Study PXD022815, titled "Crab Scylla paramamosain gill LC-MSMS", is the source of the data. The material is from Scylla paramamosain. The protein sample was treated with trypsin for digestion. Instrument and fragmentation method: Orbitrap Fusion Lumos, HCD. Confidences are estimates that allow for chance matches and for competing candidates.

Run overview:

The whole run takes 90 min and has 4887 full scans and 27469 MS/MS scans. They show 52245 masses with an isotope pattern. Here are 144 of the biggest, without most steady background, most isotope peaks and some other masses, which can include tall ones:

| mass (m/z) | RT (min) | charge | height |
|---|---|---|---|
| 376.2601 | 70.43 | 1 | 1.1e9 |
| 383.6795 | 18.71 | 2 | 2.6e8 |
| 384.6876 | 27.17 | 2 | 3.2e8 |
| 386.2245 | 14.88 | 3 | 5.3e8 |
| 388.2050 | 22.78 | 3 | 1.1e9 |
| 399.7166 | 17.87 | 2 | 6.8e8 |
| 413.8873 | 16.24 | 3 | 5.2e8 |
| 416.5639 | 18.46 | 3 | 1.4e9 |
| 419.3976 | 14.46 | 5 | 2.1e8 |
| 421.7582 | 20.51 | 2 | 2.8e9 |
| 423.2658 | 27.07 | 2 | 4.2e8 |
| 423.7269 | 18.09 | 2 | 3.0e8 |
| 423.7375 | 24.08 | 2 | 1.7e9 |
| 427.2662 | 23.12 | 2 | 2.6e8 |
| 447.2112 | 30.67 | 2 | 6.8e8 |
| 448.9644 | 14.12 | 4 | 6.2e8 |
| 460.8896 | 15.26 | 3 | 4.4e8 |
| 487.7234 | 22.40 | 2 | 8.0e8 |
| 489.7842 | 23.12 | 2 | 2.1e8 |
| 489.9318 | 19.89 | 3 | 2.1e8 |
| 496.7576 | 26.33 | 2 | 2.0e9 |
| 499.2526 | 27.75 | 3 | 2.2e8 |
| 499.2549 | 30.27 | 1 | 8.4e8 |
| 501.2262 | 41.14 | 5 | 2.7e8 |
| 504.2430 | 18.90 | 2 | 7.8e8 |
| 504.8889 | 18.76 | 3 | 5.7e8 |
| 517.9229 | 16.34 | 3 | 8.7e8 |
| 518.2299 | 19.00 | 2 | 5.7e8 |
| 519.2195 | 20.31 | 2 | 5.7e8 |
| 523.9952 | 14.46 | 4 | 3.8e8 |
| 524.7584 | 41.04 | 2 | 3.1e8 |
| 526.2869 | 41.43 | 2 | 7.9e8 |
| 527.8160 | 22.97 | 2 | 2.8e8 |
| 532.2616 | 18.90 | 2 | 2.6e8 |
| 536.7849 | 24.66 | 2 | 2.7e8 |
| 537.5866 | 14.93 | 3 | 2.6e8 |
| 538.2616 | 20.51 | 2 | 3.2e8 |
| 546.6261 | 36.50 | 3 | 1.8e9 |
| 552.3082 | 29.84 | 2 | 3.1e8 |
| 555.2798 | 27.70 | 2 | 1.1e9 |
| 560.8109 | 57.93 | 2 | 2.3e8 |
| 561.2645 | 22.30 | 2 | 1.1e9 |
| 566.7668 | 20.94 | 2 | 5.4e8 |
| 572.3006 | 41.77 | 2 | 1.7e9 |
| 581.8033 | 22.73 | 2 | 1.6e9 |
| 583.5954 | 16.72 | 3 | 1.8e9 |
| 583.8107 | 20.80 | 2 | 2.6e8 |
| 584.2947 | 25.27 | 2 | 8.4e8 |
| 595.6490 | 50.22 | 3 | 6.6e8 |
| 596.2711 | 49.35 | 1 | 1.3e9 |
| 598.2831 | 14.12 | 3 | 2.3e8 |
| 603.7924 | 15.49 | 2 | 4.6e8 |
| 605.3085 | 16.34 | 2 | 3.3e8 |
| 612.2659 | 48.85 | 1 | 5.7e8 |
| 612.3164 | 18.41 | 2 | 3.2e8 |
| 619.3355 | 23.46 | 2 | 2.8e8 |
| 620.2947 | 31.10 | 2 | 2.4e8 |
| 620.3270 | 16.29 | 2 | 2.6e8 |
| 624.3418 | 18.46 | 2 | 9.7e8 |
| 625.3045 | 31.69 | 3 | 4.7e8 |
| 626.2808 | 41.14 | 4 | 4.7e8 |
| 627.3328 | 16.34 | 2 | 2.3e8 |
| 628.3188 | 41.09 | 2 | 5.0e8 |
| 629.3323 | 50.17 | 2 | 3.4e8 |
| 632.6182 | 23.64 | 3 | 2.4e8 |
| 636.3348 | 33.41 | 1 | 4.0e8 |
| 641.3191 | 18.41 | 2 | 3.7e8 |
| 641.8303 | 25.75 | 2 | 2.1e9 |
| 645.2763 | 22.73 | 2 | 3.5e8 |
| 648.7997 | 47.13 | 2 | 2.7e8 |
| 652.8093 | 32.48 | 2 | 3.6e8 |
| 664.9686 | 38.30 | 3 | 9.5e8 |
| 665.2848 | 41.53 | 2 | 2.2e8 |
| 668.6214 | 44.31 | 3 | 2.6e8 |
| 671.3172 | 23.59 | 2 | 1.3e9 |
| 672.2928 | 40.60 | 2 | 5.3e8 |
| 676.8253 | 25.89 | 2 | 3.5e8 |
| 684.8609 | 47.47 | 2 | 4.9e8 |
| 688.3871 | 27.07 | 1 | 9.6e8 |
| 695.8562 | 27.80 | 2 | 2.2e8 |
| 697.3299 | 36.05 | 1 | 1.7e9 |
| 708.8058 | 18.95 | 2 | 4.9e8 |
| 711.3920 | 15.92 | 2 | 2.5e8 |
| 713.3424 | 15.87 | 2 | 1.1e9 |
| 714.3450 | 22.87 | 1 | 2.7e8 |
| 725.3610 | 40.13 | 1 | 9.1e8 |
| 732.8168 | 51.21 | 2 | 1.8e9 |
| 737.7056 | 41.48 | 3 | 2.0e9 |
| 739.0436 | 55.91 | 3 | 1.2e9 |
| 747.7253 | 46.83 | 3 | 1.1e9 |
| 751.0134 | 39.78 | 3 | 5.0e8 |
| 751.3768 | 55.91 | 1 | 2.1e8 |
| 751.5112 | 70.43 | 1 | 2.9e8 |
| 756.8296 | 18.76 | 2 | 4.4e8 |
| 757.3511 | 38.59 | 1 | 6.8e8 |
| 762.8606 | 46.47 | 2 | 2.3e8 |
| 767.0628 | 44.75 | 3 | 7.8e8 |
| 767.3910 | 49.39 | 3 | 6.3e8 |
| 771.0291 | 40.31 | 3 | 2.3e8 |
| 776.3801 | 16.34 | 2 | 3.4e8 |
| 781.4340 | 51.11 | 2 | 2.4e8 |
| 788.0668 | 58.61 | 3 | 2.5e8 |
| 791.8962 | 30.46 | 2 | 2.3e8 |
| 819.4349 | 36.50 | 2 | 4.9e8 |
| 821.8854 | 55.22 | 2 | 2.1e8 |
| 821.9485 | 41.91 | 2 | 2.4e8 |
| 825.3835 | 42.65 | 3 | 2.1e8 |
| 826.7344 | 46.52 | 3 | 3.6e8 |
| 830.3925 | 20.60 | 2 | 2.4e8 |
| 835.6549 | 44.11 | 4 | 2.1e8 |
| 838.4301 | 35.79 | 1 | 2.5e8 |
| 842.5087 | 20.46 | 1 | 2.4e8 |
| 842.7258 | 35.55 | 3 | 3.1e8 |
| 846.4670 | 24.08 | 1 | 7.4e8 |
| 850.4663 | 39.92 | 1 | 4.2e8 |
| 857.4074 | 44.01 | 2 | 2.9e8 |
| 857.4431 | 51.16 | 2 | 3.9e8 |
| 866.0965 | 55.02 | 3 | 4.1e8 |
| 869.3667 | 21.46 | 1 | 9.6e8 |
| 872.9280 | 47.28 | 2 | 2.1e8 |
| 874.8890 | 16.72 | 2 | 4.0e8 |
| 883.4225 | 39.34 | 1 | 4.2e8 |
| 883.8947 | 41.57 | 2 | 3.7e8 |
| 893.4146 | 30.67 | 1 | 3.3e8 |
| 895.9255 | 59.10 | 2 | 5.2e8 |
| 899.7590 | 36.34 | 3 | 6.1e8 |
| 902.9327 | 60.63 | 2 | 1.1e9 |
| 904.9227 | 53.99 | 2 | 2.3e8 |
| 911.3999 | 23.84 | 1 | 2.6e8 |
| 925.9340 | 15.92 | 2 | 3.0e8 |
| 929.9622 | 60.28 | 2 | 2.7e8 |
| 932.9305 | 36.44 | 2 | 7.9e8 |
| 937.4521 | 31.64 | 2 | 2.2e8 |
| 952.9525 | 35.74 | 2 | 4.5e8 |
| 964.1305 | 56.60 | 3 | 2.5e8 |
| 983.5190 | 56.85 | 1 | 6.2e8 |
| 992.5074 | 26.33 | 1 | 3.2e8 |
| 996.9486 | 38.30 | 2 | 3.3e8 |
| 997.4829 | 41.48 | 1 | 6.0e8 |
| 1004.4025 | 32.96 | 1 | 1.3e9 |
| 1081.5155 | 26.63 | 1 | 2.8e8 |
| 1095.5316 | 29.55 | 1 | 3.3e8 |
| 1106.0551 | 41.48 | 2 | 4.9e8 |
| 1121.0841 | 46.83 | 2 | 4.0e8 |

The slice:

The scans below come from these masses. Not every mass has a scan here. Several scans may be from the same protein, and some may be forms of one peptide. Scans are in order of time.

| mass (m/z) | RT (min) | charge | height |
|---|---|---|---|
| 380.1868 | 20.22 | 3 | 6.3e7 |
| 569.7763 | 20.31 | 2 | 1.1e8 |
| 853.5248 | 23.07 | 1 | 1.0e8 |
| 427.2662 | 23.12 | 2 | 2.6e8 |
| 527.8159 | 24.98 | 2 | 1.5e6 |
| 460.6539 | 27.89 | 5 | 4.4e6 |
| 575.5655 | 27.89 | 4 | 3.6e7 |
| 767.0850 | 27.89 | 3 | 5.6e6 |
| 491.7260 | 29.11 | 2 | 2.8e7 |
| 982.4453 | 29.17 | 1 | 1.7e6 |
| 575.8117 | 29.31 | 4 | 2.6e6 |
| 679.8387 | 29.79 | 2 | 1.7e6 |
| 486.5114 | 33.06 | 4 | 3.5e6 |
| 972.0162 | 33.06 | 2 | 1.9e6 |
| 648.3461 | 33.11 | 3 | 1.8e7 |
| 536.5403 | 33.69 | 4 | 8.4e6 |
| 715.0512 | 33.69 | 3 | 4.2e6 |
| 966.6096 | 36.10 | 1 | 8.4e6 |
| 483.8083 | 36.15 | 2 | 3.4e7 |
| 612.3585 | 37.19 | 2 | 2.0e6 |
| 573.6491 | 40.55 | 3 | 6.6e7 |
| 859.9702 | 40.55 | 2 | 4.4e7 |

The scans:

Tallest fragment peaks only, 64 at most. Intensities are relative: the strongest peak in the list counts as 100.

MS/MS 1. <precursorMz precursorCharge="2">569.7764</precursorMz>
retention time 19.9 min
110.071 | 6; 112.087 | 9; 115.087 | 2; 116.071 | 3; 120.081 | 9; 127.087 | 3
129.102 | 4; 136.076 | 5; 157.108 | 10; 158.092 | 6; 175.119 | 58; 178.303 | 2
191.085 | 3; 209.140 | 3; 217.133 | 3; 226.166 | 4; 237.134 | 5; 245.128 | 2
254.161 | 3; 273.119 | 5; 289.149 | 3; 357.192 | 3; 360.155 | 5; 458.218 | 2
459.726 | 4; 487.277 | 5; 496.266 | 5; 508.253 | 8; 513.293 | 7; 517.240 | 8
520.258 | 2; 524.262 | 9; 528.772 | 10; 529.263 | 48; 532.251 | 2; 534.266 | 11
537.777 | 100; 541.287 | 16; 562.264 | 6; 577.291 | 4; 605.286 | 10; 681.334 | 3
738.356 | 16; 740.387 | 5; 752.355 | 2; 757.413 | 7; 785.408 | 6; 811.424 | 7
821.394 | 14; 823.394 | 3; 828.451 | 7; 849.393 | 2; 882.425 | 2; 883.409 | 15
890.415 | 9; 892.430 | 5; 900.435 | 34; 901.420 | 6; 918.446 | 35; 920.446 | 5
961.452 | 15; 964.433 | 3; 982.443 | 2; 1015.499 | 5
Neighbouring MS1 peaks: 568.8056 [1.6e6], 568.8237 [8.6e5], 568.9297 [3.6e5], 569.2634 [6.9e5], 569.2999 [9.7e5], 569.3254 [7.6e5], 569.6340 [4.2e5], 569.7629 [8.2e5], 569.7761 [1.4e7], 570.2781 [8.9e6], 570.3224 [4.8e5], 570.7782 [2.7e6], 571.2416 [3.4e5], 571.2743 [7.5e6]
Annotated peaks: y_1 +R = 175.119, y_4 +PFD = 534.266, y_5 +F = 681.334, y_6 +G = 738.356, y_8 +PM[+15.9949] = 982.443, b_2 +RP = 254.161, b_4 +M[+15.9949]G = 458.218, b_5 +F = 605.286, b_8 +PFD = 964.433, y_1-H2O = 157.108, y_1-NH3 = 158.092, y_2-NH3 = 273.119, y_4-NH3 = 517.240, y_7-CH4SO = 821.394, y_8-CH4SO = 918.446, b_2-NH3 = 237.134, b_5-CH4SO = 541.287, b_7-CH4SO = 785.408, b_8-CH4SO = 900.435, a_2 = 226.166, a_5 = 577.291, prec-CH4SO++ = 537.777, int. PFD = 360.155, imm(R-NH3) = 112.087, imm(F) = 120.081
Leading candidate: RPM[+15.9949]GFPFDR
Estimated confidence: very high

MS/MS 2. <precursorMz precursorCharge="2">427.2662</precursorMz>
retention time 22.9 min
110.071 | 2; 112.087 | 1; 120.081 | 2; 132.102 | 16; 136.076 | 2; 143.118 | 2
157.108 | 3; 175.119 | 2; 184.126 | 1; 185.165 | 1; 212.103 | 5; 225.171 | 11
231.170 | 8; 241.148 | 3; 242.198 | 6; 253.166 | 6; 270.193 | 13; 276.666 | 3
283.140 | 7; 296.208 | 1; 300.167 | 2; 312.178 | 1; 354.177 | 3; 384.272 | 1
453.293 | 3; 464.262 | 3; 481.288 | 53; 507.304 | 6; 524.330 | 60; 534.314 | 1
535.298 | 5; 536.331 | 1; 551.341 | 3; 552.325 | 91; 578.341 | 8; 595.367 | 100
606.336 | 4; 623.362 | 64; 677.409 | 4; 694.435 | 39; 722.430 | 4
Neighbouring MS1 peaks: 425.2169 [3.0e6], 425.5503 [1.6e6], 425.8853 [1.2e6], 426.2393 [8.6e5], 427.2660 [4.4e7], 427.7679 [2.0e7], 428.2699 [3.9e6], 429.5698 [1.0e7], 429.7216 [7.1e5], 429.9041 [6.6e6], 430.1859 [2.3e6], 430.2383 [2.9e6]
Annotated peaks: y_1 +L = 132.102, y_2 +V = 231.170, b_2 +RI = 270.193, b_4 +PN = 481.288, b_4++ = 241.148, b_5 +A = 552.325, b_5++ = 276.666, b_6 +A = 623.362, b_7 +V = 722.430, b_2-NH3 = 253.166, b_4-NH3 = 464.262, b_5-H2O = 534.314, b_5-NH3 = 535.298, b_6-NH3 = 606.336, a_2 = 242.198, a_4 = 453.293, a_5 = 524.330, a_6 = 595.367, a_7 = 694.435, int. PN = 212.103, int. PNA = 283.140, int. PNAA = 354.177, imm(R-NH3) = 112.087
Leading candidate: RIPNAAVL
Estimated confidence: very high

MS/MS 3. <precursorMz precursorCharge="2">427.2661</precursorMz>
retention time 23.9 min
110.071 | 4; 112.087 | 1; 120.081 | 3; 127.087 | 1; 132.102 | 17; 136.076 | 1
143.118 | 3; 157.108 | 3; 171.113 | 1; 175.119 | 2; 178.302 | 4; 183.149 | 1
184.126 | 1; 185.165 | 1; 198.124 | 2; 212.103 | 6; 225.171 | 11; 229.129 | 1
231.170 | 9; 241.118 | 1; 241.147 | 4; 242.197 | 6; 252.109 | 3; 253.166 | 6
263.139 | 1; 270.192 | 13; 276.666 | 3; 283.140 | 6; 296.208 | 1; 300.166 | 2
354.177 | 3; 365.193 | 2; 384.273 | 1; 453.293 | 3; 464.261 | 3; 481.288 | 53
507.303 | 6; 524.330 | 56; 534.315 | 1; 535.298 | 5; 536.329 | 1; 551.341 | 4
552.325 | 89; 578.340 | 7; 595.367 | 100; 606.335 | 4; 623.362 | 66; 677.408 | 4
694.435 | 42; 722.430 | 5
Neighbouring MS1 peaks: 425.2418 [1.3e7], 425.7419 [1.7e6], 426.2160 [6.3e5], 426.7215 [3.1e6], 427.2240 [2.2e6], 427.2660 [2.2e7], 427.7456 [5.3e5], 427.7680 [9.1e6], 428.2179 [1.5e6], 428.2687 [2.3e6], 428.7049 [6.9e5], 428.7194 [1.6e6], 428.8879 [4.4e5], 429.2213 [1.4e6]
Same precursor as scan 2. Shared peaks include scan 2's b_4, b_4++, b_5, b_5++, b_6, b_7, y_1 and y_2.
Annotated peaks: y_1 +L = 132.102, y_2 +V = 231.170, b_2 +RI = 270.192, b_4 +PN = 481.288, b_4++ = 241.147, b_5 +A = 552.325, b_5++ = 276.666, b_6 +A = 623.362, b_7 +V = 722.430, b_2-NH3 = 253.166, b_4-NH3 = 464.261, b_5-H2O = 534.315, b_5-NH3 = 535.298, b_6-NH3 = 606.335, a_2 = 242.197, a_4 = 453.293, a_5 = 524.330, a_6 = 595.367, a_7 = 694.435, int. AV-CO = 143.118, int. AV = 171.113, int. PN = 212.103, int. PNA = 283.140, int. PNAA = 354.177, imm(R-NH3) = 112.087
Leading candidate: RIPNAAVL
Estimated confidence: very high

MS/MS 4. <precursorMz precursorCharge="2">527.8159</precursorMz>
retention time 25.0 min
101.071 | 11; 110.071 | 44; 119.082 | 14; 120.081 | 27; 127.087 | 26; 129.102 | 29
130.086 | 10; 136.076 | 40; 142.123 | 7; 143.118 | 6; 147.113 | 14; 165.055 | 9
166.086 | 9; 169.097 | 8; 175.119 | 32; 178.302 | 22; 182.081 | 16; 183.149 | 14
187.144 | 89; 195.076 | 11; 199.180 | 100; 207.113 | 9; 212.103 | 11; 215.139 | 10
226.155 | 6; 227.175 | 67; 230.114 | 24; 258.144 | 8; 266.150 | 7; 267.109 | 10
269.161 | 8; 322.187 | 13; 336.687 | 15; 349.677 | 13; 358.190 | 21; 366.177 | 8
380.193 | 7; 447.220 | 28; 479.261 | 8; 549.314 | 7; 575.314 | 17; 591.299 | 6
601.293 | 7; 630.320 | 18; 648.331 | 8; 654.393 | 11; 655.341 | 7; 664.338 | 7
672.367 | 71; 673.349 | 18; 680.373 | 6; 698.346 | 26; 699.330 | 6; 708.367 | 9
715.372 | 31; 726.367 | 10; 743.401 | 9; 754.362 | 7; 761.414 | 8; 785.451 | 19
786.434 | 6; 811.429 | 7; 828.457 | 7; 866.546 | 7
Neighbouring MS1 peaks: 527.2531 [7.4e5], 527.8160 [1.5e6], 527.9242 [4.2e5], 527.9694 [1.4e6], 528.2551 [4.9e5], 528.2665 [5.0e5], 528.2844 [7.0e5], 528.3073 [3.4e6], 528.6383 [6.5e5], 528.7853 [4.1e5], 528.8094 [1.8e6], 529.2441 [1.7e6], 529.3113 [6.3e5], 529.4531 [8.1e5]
Annotated peaks: y_1 +K = 147.113, y_4 +GNE = 447.220, y_6 +PK[+43.0058] = 715.372, y_6++ = 358.190, y_7 +L = 828.457, b_2 +LL = 227.175, y_1-H2O = 129.102, y_1-NH3 = 130.086, y_2-H2O = 258.144, y_5-NH3 = 601.293, y_6-NH3 = 698.346, y_6-NH3++ = 349.677, y_7-NH3 = 811.429, a_2 = 199.180
Leading candidate: LLLPK[+43.0058]GNEK
Estimated confidence: moderate

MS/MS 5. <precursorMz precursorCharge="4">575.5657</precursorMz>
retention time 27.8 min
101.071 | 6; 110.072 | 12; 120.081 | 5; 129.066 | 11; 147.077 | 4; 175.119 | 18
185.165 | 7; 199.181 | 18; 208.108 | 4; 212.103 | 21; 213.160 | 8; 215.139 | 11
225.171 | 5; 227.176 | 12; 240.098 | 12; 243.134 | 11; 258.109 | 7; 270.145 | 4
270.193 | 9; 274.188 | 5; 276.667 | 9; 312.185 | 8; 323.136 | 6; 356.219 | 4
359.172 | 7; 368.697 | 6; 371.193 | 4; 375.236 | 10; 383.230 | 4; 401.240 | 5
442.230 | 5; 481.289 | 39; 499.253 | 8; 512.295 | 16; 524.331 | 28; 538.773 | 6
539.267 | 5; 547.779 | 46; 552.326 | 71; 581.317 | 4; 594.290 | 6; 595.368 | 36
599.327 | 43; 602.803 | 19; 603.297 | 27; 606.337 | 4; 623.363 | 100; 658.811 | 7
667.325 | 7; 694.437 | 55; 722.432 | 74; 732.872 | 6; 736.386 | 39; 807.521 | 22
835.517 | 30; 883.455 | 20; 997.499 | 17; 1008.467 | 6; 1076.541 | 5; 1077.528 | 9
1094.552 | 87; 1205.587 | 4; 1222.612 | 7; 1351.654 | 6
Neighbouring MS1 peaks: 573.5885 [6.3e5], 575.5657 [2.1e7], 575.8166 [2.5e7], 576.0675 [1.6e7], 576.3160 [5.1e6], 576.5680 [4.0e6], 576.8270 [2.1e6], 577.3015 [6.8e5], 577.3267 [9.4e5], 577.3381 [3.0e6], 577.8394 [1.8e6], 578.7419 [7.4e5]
Against scan 2, the neutral mass is about 1445.72 Da heavier. Shared peaks include scan 2's b_2, b_4, b_5, b_5++, b_6 and b_7.
Annotated peaks: y_1 +R = 175.119, y_2 +V = 274.188, y_3 +T = 375.236, y_4 +H = 512.295, y_5 +S = 599.327, y_6 +H = 736.386, y_6++ = 368.697, y_7 +F = 883.455, y_7++ = 442.230, y_8 +N = 997.499, y_8++ = 499.253, y_9 +P = 1094.552, y_9++ = 547.779, y_10 +Q = 1222.612, y_11 +E = 1351.654, y_12++ +L = 732.872, b_2 +RI = 270.193, b_4 +PN = 481.289, b_5 +A = 552.326, b_5++ = 276.667, b_6 +A = 623.363, b_6++ = 312.185, b_7 +V = 722.432, b_8 +L = 835.517, y_5-H2O = 581.317, y_9-H2O = 1076.541, y_9-NH3 = 1077.528, y_9-H2O++ = 538.773, y_9-NH3++ = 539.267, y_10-NH3 = 1205.587, y_10-H2O++ = 602.803, y_10-NH3++ = 603.297, y_11-H2O++ = 667.325, b_6-NH3 = 606.337, a_5 = 524.331, a_6 = 595.368, a_7 = 694.437, a_8 = 807.521, int. VL-CO = 185.165, int. LL-CO = 199.181, int. PN = 212.103, int. VL = 213.160, int. LE-CO = 215.139, int. LL = 227.176, int. EQ-H2O = 240.098, int. LE = 243.134, int. EQ = 258.109, int. LLE = 356.219, int. PNF = 359.172, int. LEQ = 371.193, imm(Q) = 101.071, imm(H) = 110.072, imm(F) = 120.081
Leading candidate: RIPNAAVLLEQPNFHSHTVR
Estimated confidence: very high

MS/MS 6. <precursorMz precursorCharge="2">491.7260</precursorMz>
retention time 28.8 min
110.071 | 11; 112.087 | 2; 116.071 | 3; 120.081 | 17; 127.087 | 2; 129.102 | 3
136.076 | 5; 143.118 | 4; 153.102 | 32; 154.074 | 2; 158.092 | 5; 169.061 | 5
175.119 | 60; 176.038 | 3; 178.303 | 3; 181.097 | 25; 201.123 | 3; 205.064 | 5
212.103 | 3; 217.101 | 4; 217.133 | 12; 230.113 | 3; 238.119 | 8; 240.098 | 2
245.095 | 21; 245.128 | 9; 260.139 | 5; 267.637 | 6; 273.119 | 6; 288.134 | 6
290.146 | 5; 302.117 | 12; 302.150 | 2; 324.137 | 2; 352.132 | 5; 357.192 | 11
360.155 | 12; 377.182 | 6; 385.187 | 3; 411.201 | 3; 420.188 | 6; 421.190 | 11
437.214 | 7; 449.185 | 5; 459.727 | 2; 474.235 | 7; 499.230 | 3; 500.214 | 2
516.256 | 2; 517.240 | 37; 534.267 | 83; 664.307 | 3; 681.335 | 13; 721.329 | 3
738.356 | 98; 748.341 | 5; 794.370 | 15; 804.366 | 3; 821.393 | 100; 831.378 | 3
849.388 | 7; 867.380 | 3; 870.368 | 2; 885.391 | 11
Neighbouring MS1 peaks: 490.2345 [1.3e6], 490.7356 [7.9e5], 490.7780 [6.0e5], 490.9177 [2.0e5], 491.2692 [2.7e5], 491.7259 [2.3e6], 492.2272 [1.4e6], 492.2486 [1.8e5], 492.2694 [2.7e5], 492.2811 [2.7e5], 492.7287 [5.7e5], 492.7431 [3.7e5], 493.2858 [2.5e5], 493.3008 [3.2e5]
Compared with scan 1, the neutral mass is about 156.10 Da lighter. The peaks in common include that scan's y_1, y_4, y_5 and y_6. Moved by the same mass: scan 1's b_4 to 302.117 (b_3 here), b_5 to 449.185 (b_4 here).
Annotated peaks: y_1 +R = 175.119, y_2 +D = 290.146, y_3 +F = 437.214, y_4 +P = 534.267, y_4++ = 267.637, y_5 +F = 681.335, y_6 +G = 738.356, y_7 +M[+15.9949] = 885.391, b_2 +PM[+15.9949] = 245.095, b_3 +G = 302.117, b_4 +F = 449.185, y_1-NH3 = 158.092, y_2-NH3 = 273.119, y_3-NH3 = 420.188, y_4-H2O = 516.256, y_4-NH3 = 517.240, y_5-NH3 = 664.307, y_6-NH3 = 721.329, y_7-CH4SO = 821.393, y_7-H2O = 867.380, b_2-CH4SO = 181.097, b_3-CH4SO = 238.119, b_4-CH4SO = 385.187, a_2 = 217.101, a_4 = 421.190, prec-CH4SO++ = 459.727, int. M[+15.9949]G = 205.064, int. FP-CO = 217.133, int. FP = 245.128, int. GFP = 302.150, int. M[+15.9949]GF = 352.132, int. PFD = 360.155, imm(R-NH3) = 112.087, imm(F) = 120.081
Leading candidate: PM[+15.9949]GFPFDR
Estimated confidence: very high

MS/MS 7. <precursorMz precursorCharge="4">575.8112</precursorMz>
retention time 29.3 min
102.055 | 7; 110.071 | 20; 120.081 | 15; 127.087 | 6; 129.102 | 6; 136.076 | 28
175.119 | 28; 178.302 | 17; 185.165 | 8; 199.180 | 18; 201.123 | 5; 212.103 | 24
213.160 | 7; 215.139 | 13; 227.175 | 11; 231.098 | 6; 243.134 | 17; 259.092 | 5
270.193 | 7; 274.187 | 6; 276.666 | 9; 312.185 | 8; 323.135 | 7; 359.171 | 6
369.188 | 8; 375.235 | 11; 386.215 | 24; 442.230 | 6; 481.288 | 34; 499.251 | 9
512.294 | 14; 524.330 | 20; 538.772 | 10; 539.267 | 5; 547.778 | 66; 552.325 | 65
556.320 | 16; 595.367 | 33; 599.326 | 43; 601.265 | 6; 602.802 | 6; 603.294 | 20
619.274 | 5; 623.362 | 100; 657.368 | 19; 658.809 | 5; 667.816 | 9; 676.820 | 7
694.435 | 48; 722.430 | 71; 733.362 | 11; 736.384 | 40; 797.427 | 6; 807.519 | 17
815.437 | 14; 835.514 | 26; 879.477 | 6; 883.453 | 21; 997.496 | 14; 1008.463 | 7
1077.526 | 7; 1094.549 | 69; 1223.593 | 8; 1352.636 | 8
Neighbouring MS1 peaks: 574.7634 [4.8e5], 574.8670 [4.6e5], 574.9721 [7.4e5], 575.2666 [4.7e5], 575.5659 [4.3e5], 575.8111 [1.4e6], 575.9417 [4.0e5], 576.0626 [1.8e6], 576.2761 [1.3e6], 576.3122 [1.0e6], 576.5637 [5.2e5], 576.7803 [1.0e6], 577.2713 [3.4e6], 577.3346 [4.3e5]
Compared with scan 5, this peptide measures about 0.98 Da heavier. Recurring here: that scan's y_5, y_6, y_7, y_7++, y_8, y_8++, y_9 and y_9++. Moved by the same mass, divided by the ion's charge: scan 5's y_10 to 1223.593, y_11 to 1352.636, y_12++ to 733.362.
Annotated peaks: y_1 +R = 175.119, y_2 +V = 274.187, y_3 +T = 375.235, y_4 +H = 512.294, y_5 +S = 599.326, y_6 +H = 736.384, y_7 +F = 883.453, y_7++ = 442.230, y_8 +N = 997.496, y_8++ = 499.251, y_9 +P = 1094.549, y_9++ = 547.778, y_10 +Q[+0.9840] = 1223.593, y_11 +E = 1352.636, y_11++ = 676.820, y_12++ +L = 733.362, b_2 +RI = 270.193, b_4 +PN = 481.288, b_5 +A = 552.325, b_5++ = 276.666, b_6 +A = 623.362, b_6++ = 312.185, b_7 +V = 722.430, b_8 +L = 835.514, y_9-NH3 = 1077.526, y_9-H2O++ = 538.772, y_9-NH3++ = 539.267, y_10-H2O++ = 603.294, y_11-H2O++ = 667.816, b_2-NH3++ = 127.087, a_5 = 524.330, a_6 = 595.367, a_7 = 694.435, a_8 = 807.519, int. VL-CO = 185.165, int. LL-CO = 199.180, int. TV = 201.123, int. PN = 212.103, int. VL = 213.160, int. LE-CO = 215.139, int. LL = 227.175, int. EQ[+0.9840]-CO = 231.098, int. LE = 243.134, int. EQ[+0.9840] = 259.092, int. PNF = 359.171, imm(E) = 102.055, imm(H) = 110.071, imm(F) = 120.081
Leading candidate: RIPNAAVLLEQ[+0.9840]PNFHSHTVR
Estimated confidence: very high

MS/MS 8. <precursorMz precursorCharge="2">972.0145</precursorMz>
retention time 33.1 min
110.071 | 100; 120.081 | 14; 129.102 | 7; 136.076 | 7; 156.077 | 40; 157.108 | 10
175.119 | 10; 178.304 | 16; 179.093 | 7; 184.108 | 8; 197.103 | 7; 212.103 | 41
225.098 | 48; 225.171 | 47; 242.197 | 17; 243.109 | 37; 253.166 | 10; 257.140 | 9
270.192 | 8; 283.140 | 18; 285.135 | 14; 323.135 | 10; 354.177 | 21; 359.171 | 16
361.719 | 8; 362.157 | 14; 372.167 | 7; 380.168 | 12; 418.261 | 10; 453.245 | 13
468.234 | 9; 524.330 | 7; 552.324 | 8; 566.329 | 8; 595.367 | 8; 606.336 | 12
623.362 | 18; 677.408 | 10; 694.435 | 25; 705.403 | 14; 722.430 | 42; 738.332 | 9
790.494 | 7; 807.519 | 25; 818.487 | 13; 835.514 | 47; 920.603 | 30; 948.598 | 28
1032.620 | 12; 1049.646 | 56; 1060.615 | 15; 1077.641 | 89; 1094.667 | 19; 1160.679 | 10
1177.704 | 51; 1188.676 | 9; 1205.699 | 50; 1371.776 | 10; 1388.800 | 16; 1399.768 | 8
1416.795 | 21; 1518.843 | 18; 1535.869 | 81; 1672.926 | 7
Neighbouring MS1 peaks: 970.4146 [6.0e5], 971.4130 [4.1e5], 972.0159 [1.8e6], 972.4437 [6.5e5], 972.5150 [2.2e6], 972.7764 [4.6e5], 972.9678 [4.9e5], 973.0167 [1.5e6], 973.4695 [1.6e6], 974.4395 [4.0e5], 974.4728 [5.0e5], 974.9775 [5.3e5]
Relative to scan 5, the neutral mass is about 356.22 Da lighter. The peaks in common include that scan's b_2, b_5, b_6, b_7 and b_8. Shifted by that mass: that scan's y_4 to 156.077 (y_1 here), y_5 to 243.109 (y_2 here), y_6 to 380.168 (y_3 here), y_9 to 738.332 (y_6 here).
Annotated peaks: y_1 +H = 156.077, y_2 +S = 243.109, y_3 +H = 380.168, y_6 +PNF = 738.332, b_2 +RI = 270.192, b_5 +PNA = 552.324, b_6 +A = 623.362, b_7 +V = 722.430, b_8 +L = 835.514, b_8++ = 418.261, b_9 +L = 948.598, b_10 +E = 1077.641, b_11 +Q = 1205.699, b_13 +PN = 1416.795, y_2-H2O = 225.098, y_3-H2O = 362.157, b_2-NH3 = 253.166, b_6-NH3 = 606.336, b_7-NH3 = 705.403, b_8-NH3 = 818.487, b_10-NH3 = 1060.615, b_11-NH3 = 1188.676, b_13-NH3 = 1399.768, a_2 = 242.197, a_5 = 524.330, a_6 = 595.367, a_7 = 694.435, a_8 = 807.519, a_9 = 920.603, a_10 = 1049.646, a_11 = 1177.704, a_13 = 1388.800, int. PN-CO = 184.108, int. PN = 212.103, int. FH-CO = 257.140, int. PNA = 283.140, int. FH = 285.135, int. PNAA = 354.177, int. PNF = 359.171, int. FHS = 372.167, int. PNAAV = 453.245, int. PNAAVL = 566.329, imm(H) = 110.071, imm(F) = 120.081
Leading candidate: RIPNAAVLLEQPNFHSH
Estimated confidence: very high

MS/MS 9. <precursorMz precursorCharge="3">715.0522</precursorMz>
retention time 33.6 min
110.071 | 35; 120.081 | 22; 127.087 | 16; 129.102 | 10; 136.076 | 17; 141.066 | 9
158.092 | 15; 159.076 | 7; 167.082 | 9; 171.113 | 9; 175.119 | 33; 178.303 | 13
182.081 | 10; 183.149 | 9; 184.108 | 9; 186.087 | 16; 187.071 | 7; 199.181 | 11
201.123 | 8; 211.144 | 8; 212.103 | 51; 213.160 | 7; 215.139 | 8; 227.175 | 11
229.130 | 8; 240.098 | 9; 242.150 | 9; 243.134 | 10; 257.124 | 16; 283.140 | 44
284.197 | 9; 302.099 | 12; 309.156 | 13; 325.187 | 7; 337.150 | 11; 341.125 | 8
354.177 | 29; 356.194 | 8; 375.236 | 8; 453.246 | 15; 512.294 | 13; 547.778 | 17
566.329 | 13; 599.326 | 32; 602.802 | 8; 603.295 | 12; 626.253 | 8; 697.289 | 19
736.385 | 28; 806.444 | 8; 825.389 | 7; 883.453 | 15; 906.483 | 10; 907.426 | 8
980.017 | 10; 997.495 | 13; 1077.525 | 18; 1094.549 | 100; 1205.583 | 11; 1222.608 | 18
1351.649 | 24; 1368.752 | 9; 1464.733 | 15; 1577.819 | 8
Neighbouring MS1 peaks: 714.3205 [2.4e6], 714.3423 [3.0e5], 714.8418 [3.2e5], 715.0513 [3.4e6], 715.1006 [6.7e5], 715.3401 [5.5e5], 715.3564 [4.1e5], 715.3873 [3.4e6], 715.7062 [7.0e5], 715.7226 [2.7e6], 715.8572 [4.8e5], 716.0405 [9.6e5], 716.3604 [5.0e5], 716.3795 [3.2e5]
Relative to scan 5, the neutral mass is about 156.10 Da lighter. Shared peaks include that scan's y_5, y_6, y_7, y_8, y_9, y_9++, y_10 and y_11. Shifted by that mass: scan 5's b_4 to 325.187 (b_3 here), b_7 to 566.329 (b_6 here).
Annotated peaks: y_1 +R = 175.119, y_3 +TV = 375.236, y_4 +H = 512.294, y_5 +S = 599.326, y_6 +H = 736.385, y_7 +F = 883.453, y_8 +N = 997.495, y_9 +P = 1094.549, y_9++ = 547.778, y_10 +Q = 1222.608, y_11 +E = 1351.649, y_12 +L = 1464.733, y_13 +L = 1577.819, b_2 +IP = 211.144, b_3 +N = 325.187, b_6 +AAV = 566.329, y_1-NH3 = 158.092, y_9-NH3 = 1077.525, y_10-NH3 = 1205.583, y_10-H2O++ = 602.802, y_10-NH3++ = 603.295, a_2 = 183.149, int. AV = 171.113, int. PN-CO = 184.108, int. NA = 186.087, int. LL-CO = 199.181, int. TV = 201.123, int. PN = 212.103, int. VL = 213.160, int. LE-CO = 215.139, int. LL = 227.175, int. AAV = 242.150, int. LE = 243.134, int. NAA = 257.124, int. PNA = 283.140, int. AVL = 284.197, int. PNAA = 354.177, int. NAAV = 356.194, int. PNAAV = 453.246, imm(H) = 110.071, imm(F) = 120.081
Leading candidate: IPNAAVLLEQPNFHSHTVR
Estimated confidence: very high

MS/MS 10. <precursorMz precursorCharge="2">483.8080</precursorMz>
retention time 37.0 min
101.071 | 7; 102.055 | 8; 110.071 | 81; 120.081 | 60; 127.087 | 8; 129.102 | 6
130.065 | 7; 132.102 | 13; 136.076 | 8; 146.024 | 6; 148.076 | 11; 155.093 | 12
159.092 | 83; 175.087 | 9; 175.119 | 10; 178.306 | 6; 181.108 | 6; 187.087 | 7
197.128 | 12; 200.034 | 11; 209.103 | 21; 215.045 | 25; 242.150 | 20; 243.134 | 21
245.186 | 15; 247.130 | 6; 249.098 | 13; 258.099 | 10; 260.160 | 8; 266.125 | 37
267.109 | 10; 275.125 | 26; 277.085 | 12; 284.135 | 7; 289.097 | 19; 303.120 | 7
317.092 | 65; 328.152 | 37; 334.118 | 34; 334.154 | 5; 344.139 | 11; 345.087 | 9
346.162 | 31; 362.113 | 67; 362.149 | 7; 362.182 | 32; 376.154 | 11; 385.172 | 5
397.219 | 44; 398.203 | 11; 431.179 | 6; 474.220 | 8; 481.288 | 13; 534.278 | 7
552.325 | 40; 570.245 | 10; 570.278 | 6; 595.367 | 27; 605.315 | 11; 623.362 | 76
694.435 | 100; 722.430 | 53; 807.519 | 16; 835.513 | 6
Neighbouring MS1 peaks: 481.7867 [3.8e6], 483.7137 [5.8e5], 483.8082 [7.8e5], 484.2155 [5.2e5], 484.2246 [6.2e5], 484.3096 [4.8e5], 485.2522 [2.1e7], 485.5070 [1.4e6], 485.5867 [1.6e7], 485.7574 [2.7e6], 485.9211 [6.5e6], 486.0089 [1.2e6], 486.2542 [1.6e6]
Compared with scan 2, the neutral mass is about 113.08 Da heavier. The peaks in common include scan 2's b_4, b_5, b_6, b_7 and y_1.
Annotated peaks: y_1 +L = 132.102, y_2 +L = 245.186, b_4 = 481.288, b_5 +A = 552.325, b_6 +A = 623.362, b_7 +V = 722.430, b_8 +L = 835.513, a_6 = 595.367, a_7 = 694.435, a_8 = 807.519
Leading candidate: RIPNAAVLL
Estimated confidence: very high

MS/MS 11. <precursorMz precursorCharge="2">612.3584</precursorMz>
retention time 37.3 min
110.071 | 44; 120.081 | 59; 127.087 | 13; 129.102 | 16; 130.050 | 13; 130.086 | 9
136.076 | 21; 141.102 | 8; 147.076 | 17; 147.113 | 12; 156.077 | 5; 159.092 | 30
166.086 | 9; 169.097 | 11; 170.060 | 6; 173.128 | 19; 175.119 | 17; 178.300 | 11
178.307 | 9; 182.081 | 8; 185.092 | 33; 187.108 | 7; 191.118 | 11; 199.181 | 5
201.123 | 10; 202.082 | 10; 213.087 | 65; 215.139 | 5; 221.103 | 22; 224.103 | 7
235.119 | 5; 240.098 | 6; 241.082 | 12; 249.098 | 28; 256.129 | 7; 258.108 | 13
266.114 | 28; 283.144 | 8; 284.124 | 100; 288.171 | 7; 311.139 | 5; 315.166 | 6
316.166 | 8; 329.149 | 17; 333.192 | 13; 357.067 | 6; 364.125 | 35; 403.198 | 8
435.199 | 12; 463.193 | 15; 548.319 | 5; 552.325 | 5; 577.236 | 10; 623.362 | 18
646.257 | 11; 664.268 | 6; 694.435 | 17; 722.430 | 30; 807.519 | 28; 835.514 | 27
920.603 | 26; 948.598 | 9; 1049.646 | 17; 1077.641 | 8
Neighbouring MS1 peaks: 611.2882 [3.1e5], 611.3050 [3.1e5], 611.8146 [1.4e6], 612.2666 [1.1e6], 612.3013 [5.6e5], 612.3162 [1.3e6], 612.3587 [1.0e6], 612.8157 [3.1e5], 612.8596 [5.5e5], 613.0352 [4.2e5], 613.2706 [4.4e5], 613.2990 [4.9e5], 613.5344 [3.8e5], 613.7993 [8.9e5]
Compared with scan 10, this peptide measures about 257.10 Da heavier. Shared peaks include that scan's b_5, b_6, b_7 and b_8.
Annotated peaks: y_1 +Q = 147.076, b_5 = 552.325, b_6 +A = 623.362, b_7 +V = 722.430, b_8 +L = 835.514, b_9 +L = 948.598, b_10 +E = 1077.641, y_1-NH3 = 130.050, y_2-H2O = 258.108, a_7 = 694.435, a_8 = 807.519, a_9 = 920.603, a_10 = 1049.646
Leading candidate: RIPNAAVLLEQ
Estimated confidence: high

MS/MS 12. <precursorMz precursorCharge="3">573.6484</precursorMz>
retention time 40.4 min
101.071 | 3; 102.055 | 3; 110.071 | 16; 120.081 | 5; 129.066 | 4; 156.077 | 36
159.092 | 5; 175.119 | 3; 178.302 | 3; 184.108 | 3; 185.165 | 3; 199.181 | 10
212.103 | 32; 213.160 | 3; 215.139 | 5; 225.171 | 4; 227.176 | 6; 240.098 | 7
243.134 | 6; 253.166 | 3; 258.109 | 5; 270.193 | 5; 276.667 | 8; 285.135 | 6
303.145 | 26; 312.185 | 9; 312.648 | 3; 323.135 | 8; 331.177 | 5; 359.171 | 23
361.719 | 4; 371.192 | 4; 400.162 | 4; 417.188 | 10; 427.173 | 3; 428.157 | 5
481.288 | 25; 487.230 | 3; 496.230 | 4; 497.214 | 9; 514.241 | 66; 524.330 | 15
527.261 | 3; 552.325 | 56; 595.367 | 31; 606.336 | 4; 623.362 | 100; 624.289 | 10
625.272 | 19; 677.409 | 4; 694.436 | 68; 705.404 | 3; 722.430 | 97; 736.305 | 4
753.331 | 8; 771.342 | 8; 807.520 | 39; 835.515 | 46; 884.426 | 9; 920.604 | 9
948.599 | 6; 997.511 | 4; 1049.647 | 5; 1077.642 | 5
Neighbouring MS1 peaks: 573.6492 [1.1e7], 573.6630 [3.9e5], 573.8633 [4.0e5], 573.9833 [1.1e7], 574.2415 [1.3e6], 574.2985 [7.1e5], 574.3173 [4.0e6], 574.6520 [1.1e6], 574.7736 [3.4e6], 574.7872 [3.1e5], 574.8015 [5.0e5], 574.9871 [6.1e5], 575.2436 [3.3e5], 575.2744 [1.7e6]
Against scan 8, this peptide measures about 224.09 Da lighter. The peaks in common include scan 8's b_2, b_5, b_6, b_7, b_8, b_9, b_10 and y_1. Moved by the same mass: scan 8's y_6 to 514.241 (y_4 here).
Annotated peaks: y_1 +H = 156.077, y_2 +F = 303.145, y_3 +N = 417.188, y_4 +P = 514.241, y_6 +EQ = 771.342, y_7 +L = 884.426, y_8 +L = 997.511, b_2 +RI = 270.193, b_4 +PN = 481.288, b_5 +A = 552.325, b_5++ = 276.667, b_6 +A = 623.362, b_6++ = 312.185, b_7 +V = 722.430, b_7++ = 361.719, b_8 +L = 835.515, b_9 +L = 948.599, b_10 +E = 1077.642, y_2-H2O = 285.135, y_3-NH3 = 400.162, y_4-H2O = 496.230, y_4-NH3 = 497.214, y_5-NH3 = 625.272, y_6-H2O = 753.331, b_2-NH3 = 253.166, b_3-H2O++ = 175.119, b_6-NH3 = 606.336, b_7-NH3 = 705.404, a_5 = 524.330, a_6 = 595.367, a_7 = 694.436, a_8 = 807.520, a_9 = 920.604, a_10 = 1049.647, int. PN-CO = 184.108, int. VL-CO = 185.165, int. LL-CO = 199.181, int. PN = 212.103, int. VL = 213.160, int. LE-CO = 215.139, int. LL = 227.176, int. EQ-H2O = 240.098, int. LE = 243.134, int. EQ = 258.109, int. PNF = 359.171, int. LEQ = 371.192, int. QPNF = 487.230, imm(Q) = 101.071, imm(E) = 102.055, imm(H) = 110.071, imm(F) = 120.081
Leading candidate: RIPNAAVLLEQPNFH
Estimated confidence: very high

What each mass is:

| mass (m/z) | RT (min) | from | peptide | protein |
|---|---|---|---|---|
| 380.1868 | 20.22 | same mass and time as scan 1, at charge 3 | RPM[+15.9949]GFPFDR | Tyrosinase copper-binding domain-containing protein (A0AAW0UDF1) |
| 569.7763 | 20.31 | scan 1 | RPM[+15.9949]GFPFDR | Tyrosinase copper-binding domain-containing protein (A0AAW0UDF1) |
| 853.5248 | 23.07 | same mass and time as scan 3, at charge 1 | RIPNAAVL | Tyrosinase copper-binding domain-containing protein (A0AAW0UDF1) |
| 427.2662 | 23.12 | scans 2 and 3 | RIPNAAVL | Tyrosinase copper-binding domain-containing protein (A0AAW0UDF1) |
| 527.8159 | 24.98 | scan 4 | LLLPK[+43.0058]GNEK (uncertain) | Tyrosinase copper-binding domain-containing protein (A0AAW0UDF1), if the peptide is right |
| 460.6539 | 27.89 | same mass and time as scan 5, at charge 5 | RIPNAAVLLEQPNFHSHTVR | Tyrosinase copper-binding domain-containing protein (A0AAW0UDF1) |
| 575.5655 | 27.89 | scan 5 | RIPNAAVLLEQPNFHSHTVR | Tyrosinase copper-binding domain-containing protein (A0AAW0UDF1) |
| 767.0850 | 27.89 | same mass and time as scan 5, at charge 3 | RIPNAAVLLEQPNFHSHTVR | Tyrosinase copper-binding domain-containing protein (A0AAW0UDF1) |
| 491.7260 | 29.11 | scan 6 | PM[+15.9949]GFPFDR | Tyrosinase copper-binding domain-containing protein (A0AAW0UDF1) |
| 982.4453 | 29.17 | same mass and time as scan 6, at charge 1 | PM[+15.9949]GFPFDR | Tyrosinase copper-binding domain-containing protein (A0AAW0UDF1) |
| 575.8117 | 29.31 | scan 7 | RIPNAAVLLEQ[+0.9840]PNFHSHTVR | Tyrosinase copper-binding domain-containing protein (A0AAW0UDF1) |
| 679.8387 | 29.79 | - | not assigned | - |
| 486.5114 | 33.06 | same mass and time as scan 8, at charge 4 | RIPNAAVLLEQPNFHSH | Tyrosinase copper-binding domain-containing protein (A0AAW0UDF1) |
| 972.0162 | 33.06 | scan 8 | RIPNAAVLLEQPNFHSH | Tyrosinase copper-binding domain-containing protein (A0AAW0UDF1) |
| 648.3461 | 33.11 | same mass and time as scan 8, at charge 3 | RIPNAAVLLEQPNFHSH | Tyrosinase copper-binding domain-containing protein (A0AAW0UDF1) |
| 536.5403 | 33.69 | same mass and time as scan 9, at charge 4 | IPNAAVLLEQPNFHSHTVR | Tyrosinase copper-binding domain-containing protein (A0AAW0UDF1) |
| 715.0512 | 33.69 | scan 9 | IPNAAVLLEQPNFHSHTVR | Tyrosinase copper-binding domain-containing protein (A0AAW0UDF1) |
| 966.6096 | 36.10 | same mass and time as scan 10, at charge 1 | RIPNAAVLL | Tyrosinase copper-binding domain-containing protein (A0AAW0UDF1) |
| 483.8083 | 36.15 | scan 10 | RIPNAAVLL | Tyrosinase copper-binding domain-containing protein (A0AAW0UDF1) |
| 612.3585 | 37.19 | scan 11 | RIPNAAVLLEQ | Tyrosinase copper-binding domain-containing protein (A0AAW0UDF1) |
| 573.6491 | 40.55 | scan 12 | RIPNAAVLLEQPNFH | Tyrosinase copper-binding domain-containing protein (A0AAW0UDF1) |
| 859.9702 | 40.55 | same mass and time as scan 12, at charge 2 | RIPNAAVLLEQPNFH | Tyrosinase copper-binding domain-containing protein (A0AAW0UDF1) |

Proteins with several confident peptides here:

- Scans 1, 2, 3, 5, 6, 7, 8, 9, 10, 11 and 12: 9 peptides of Tyrosinase copper-binding domain-containing protein (O3P69_004988, A0AAW0UDF1). These scans cover residues 629-657 of its 834 residues. Scan 4 may belong here too.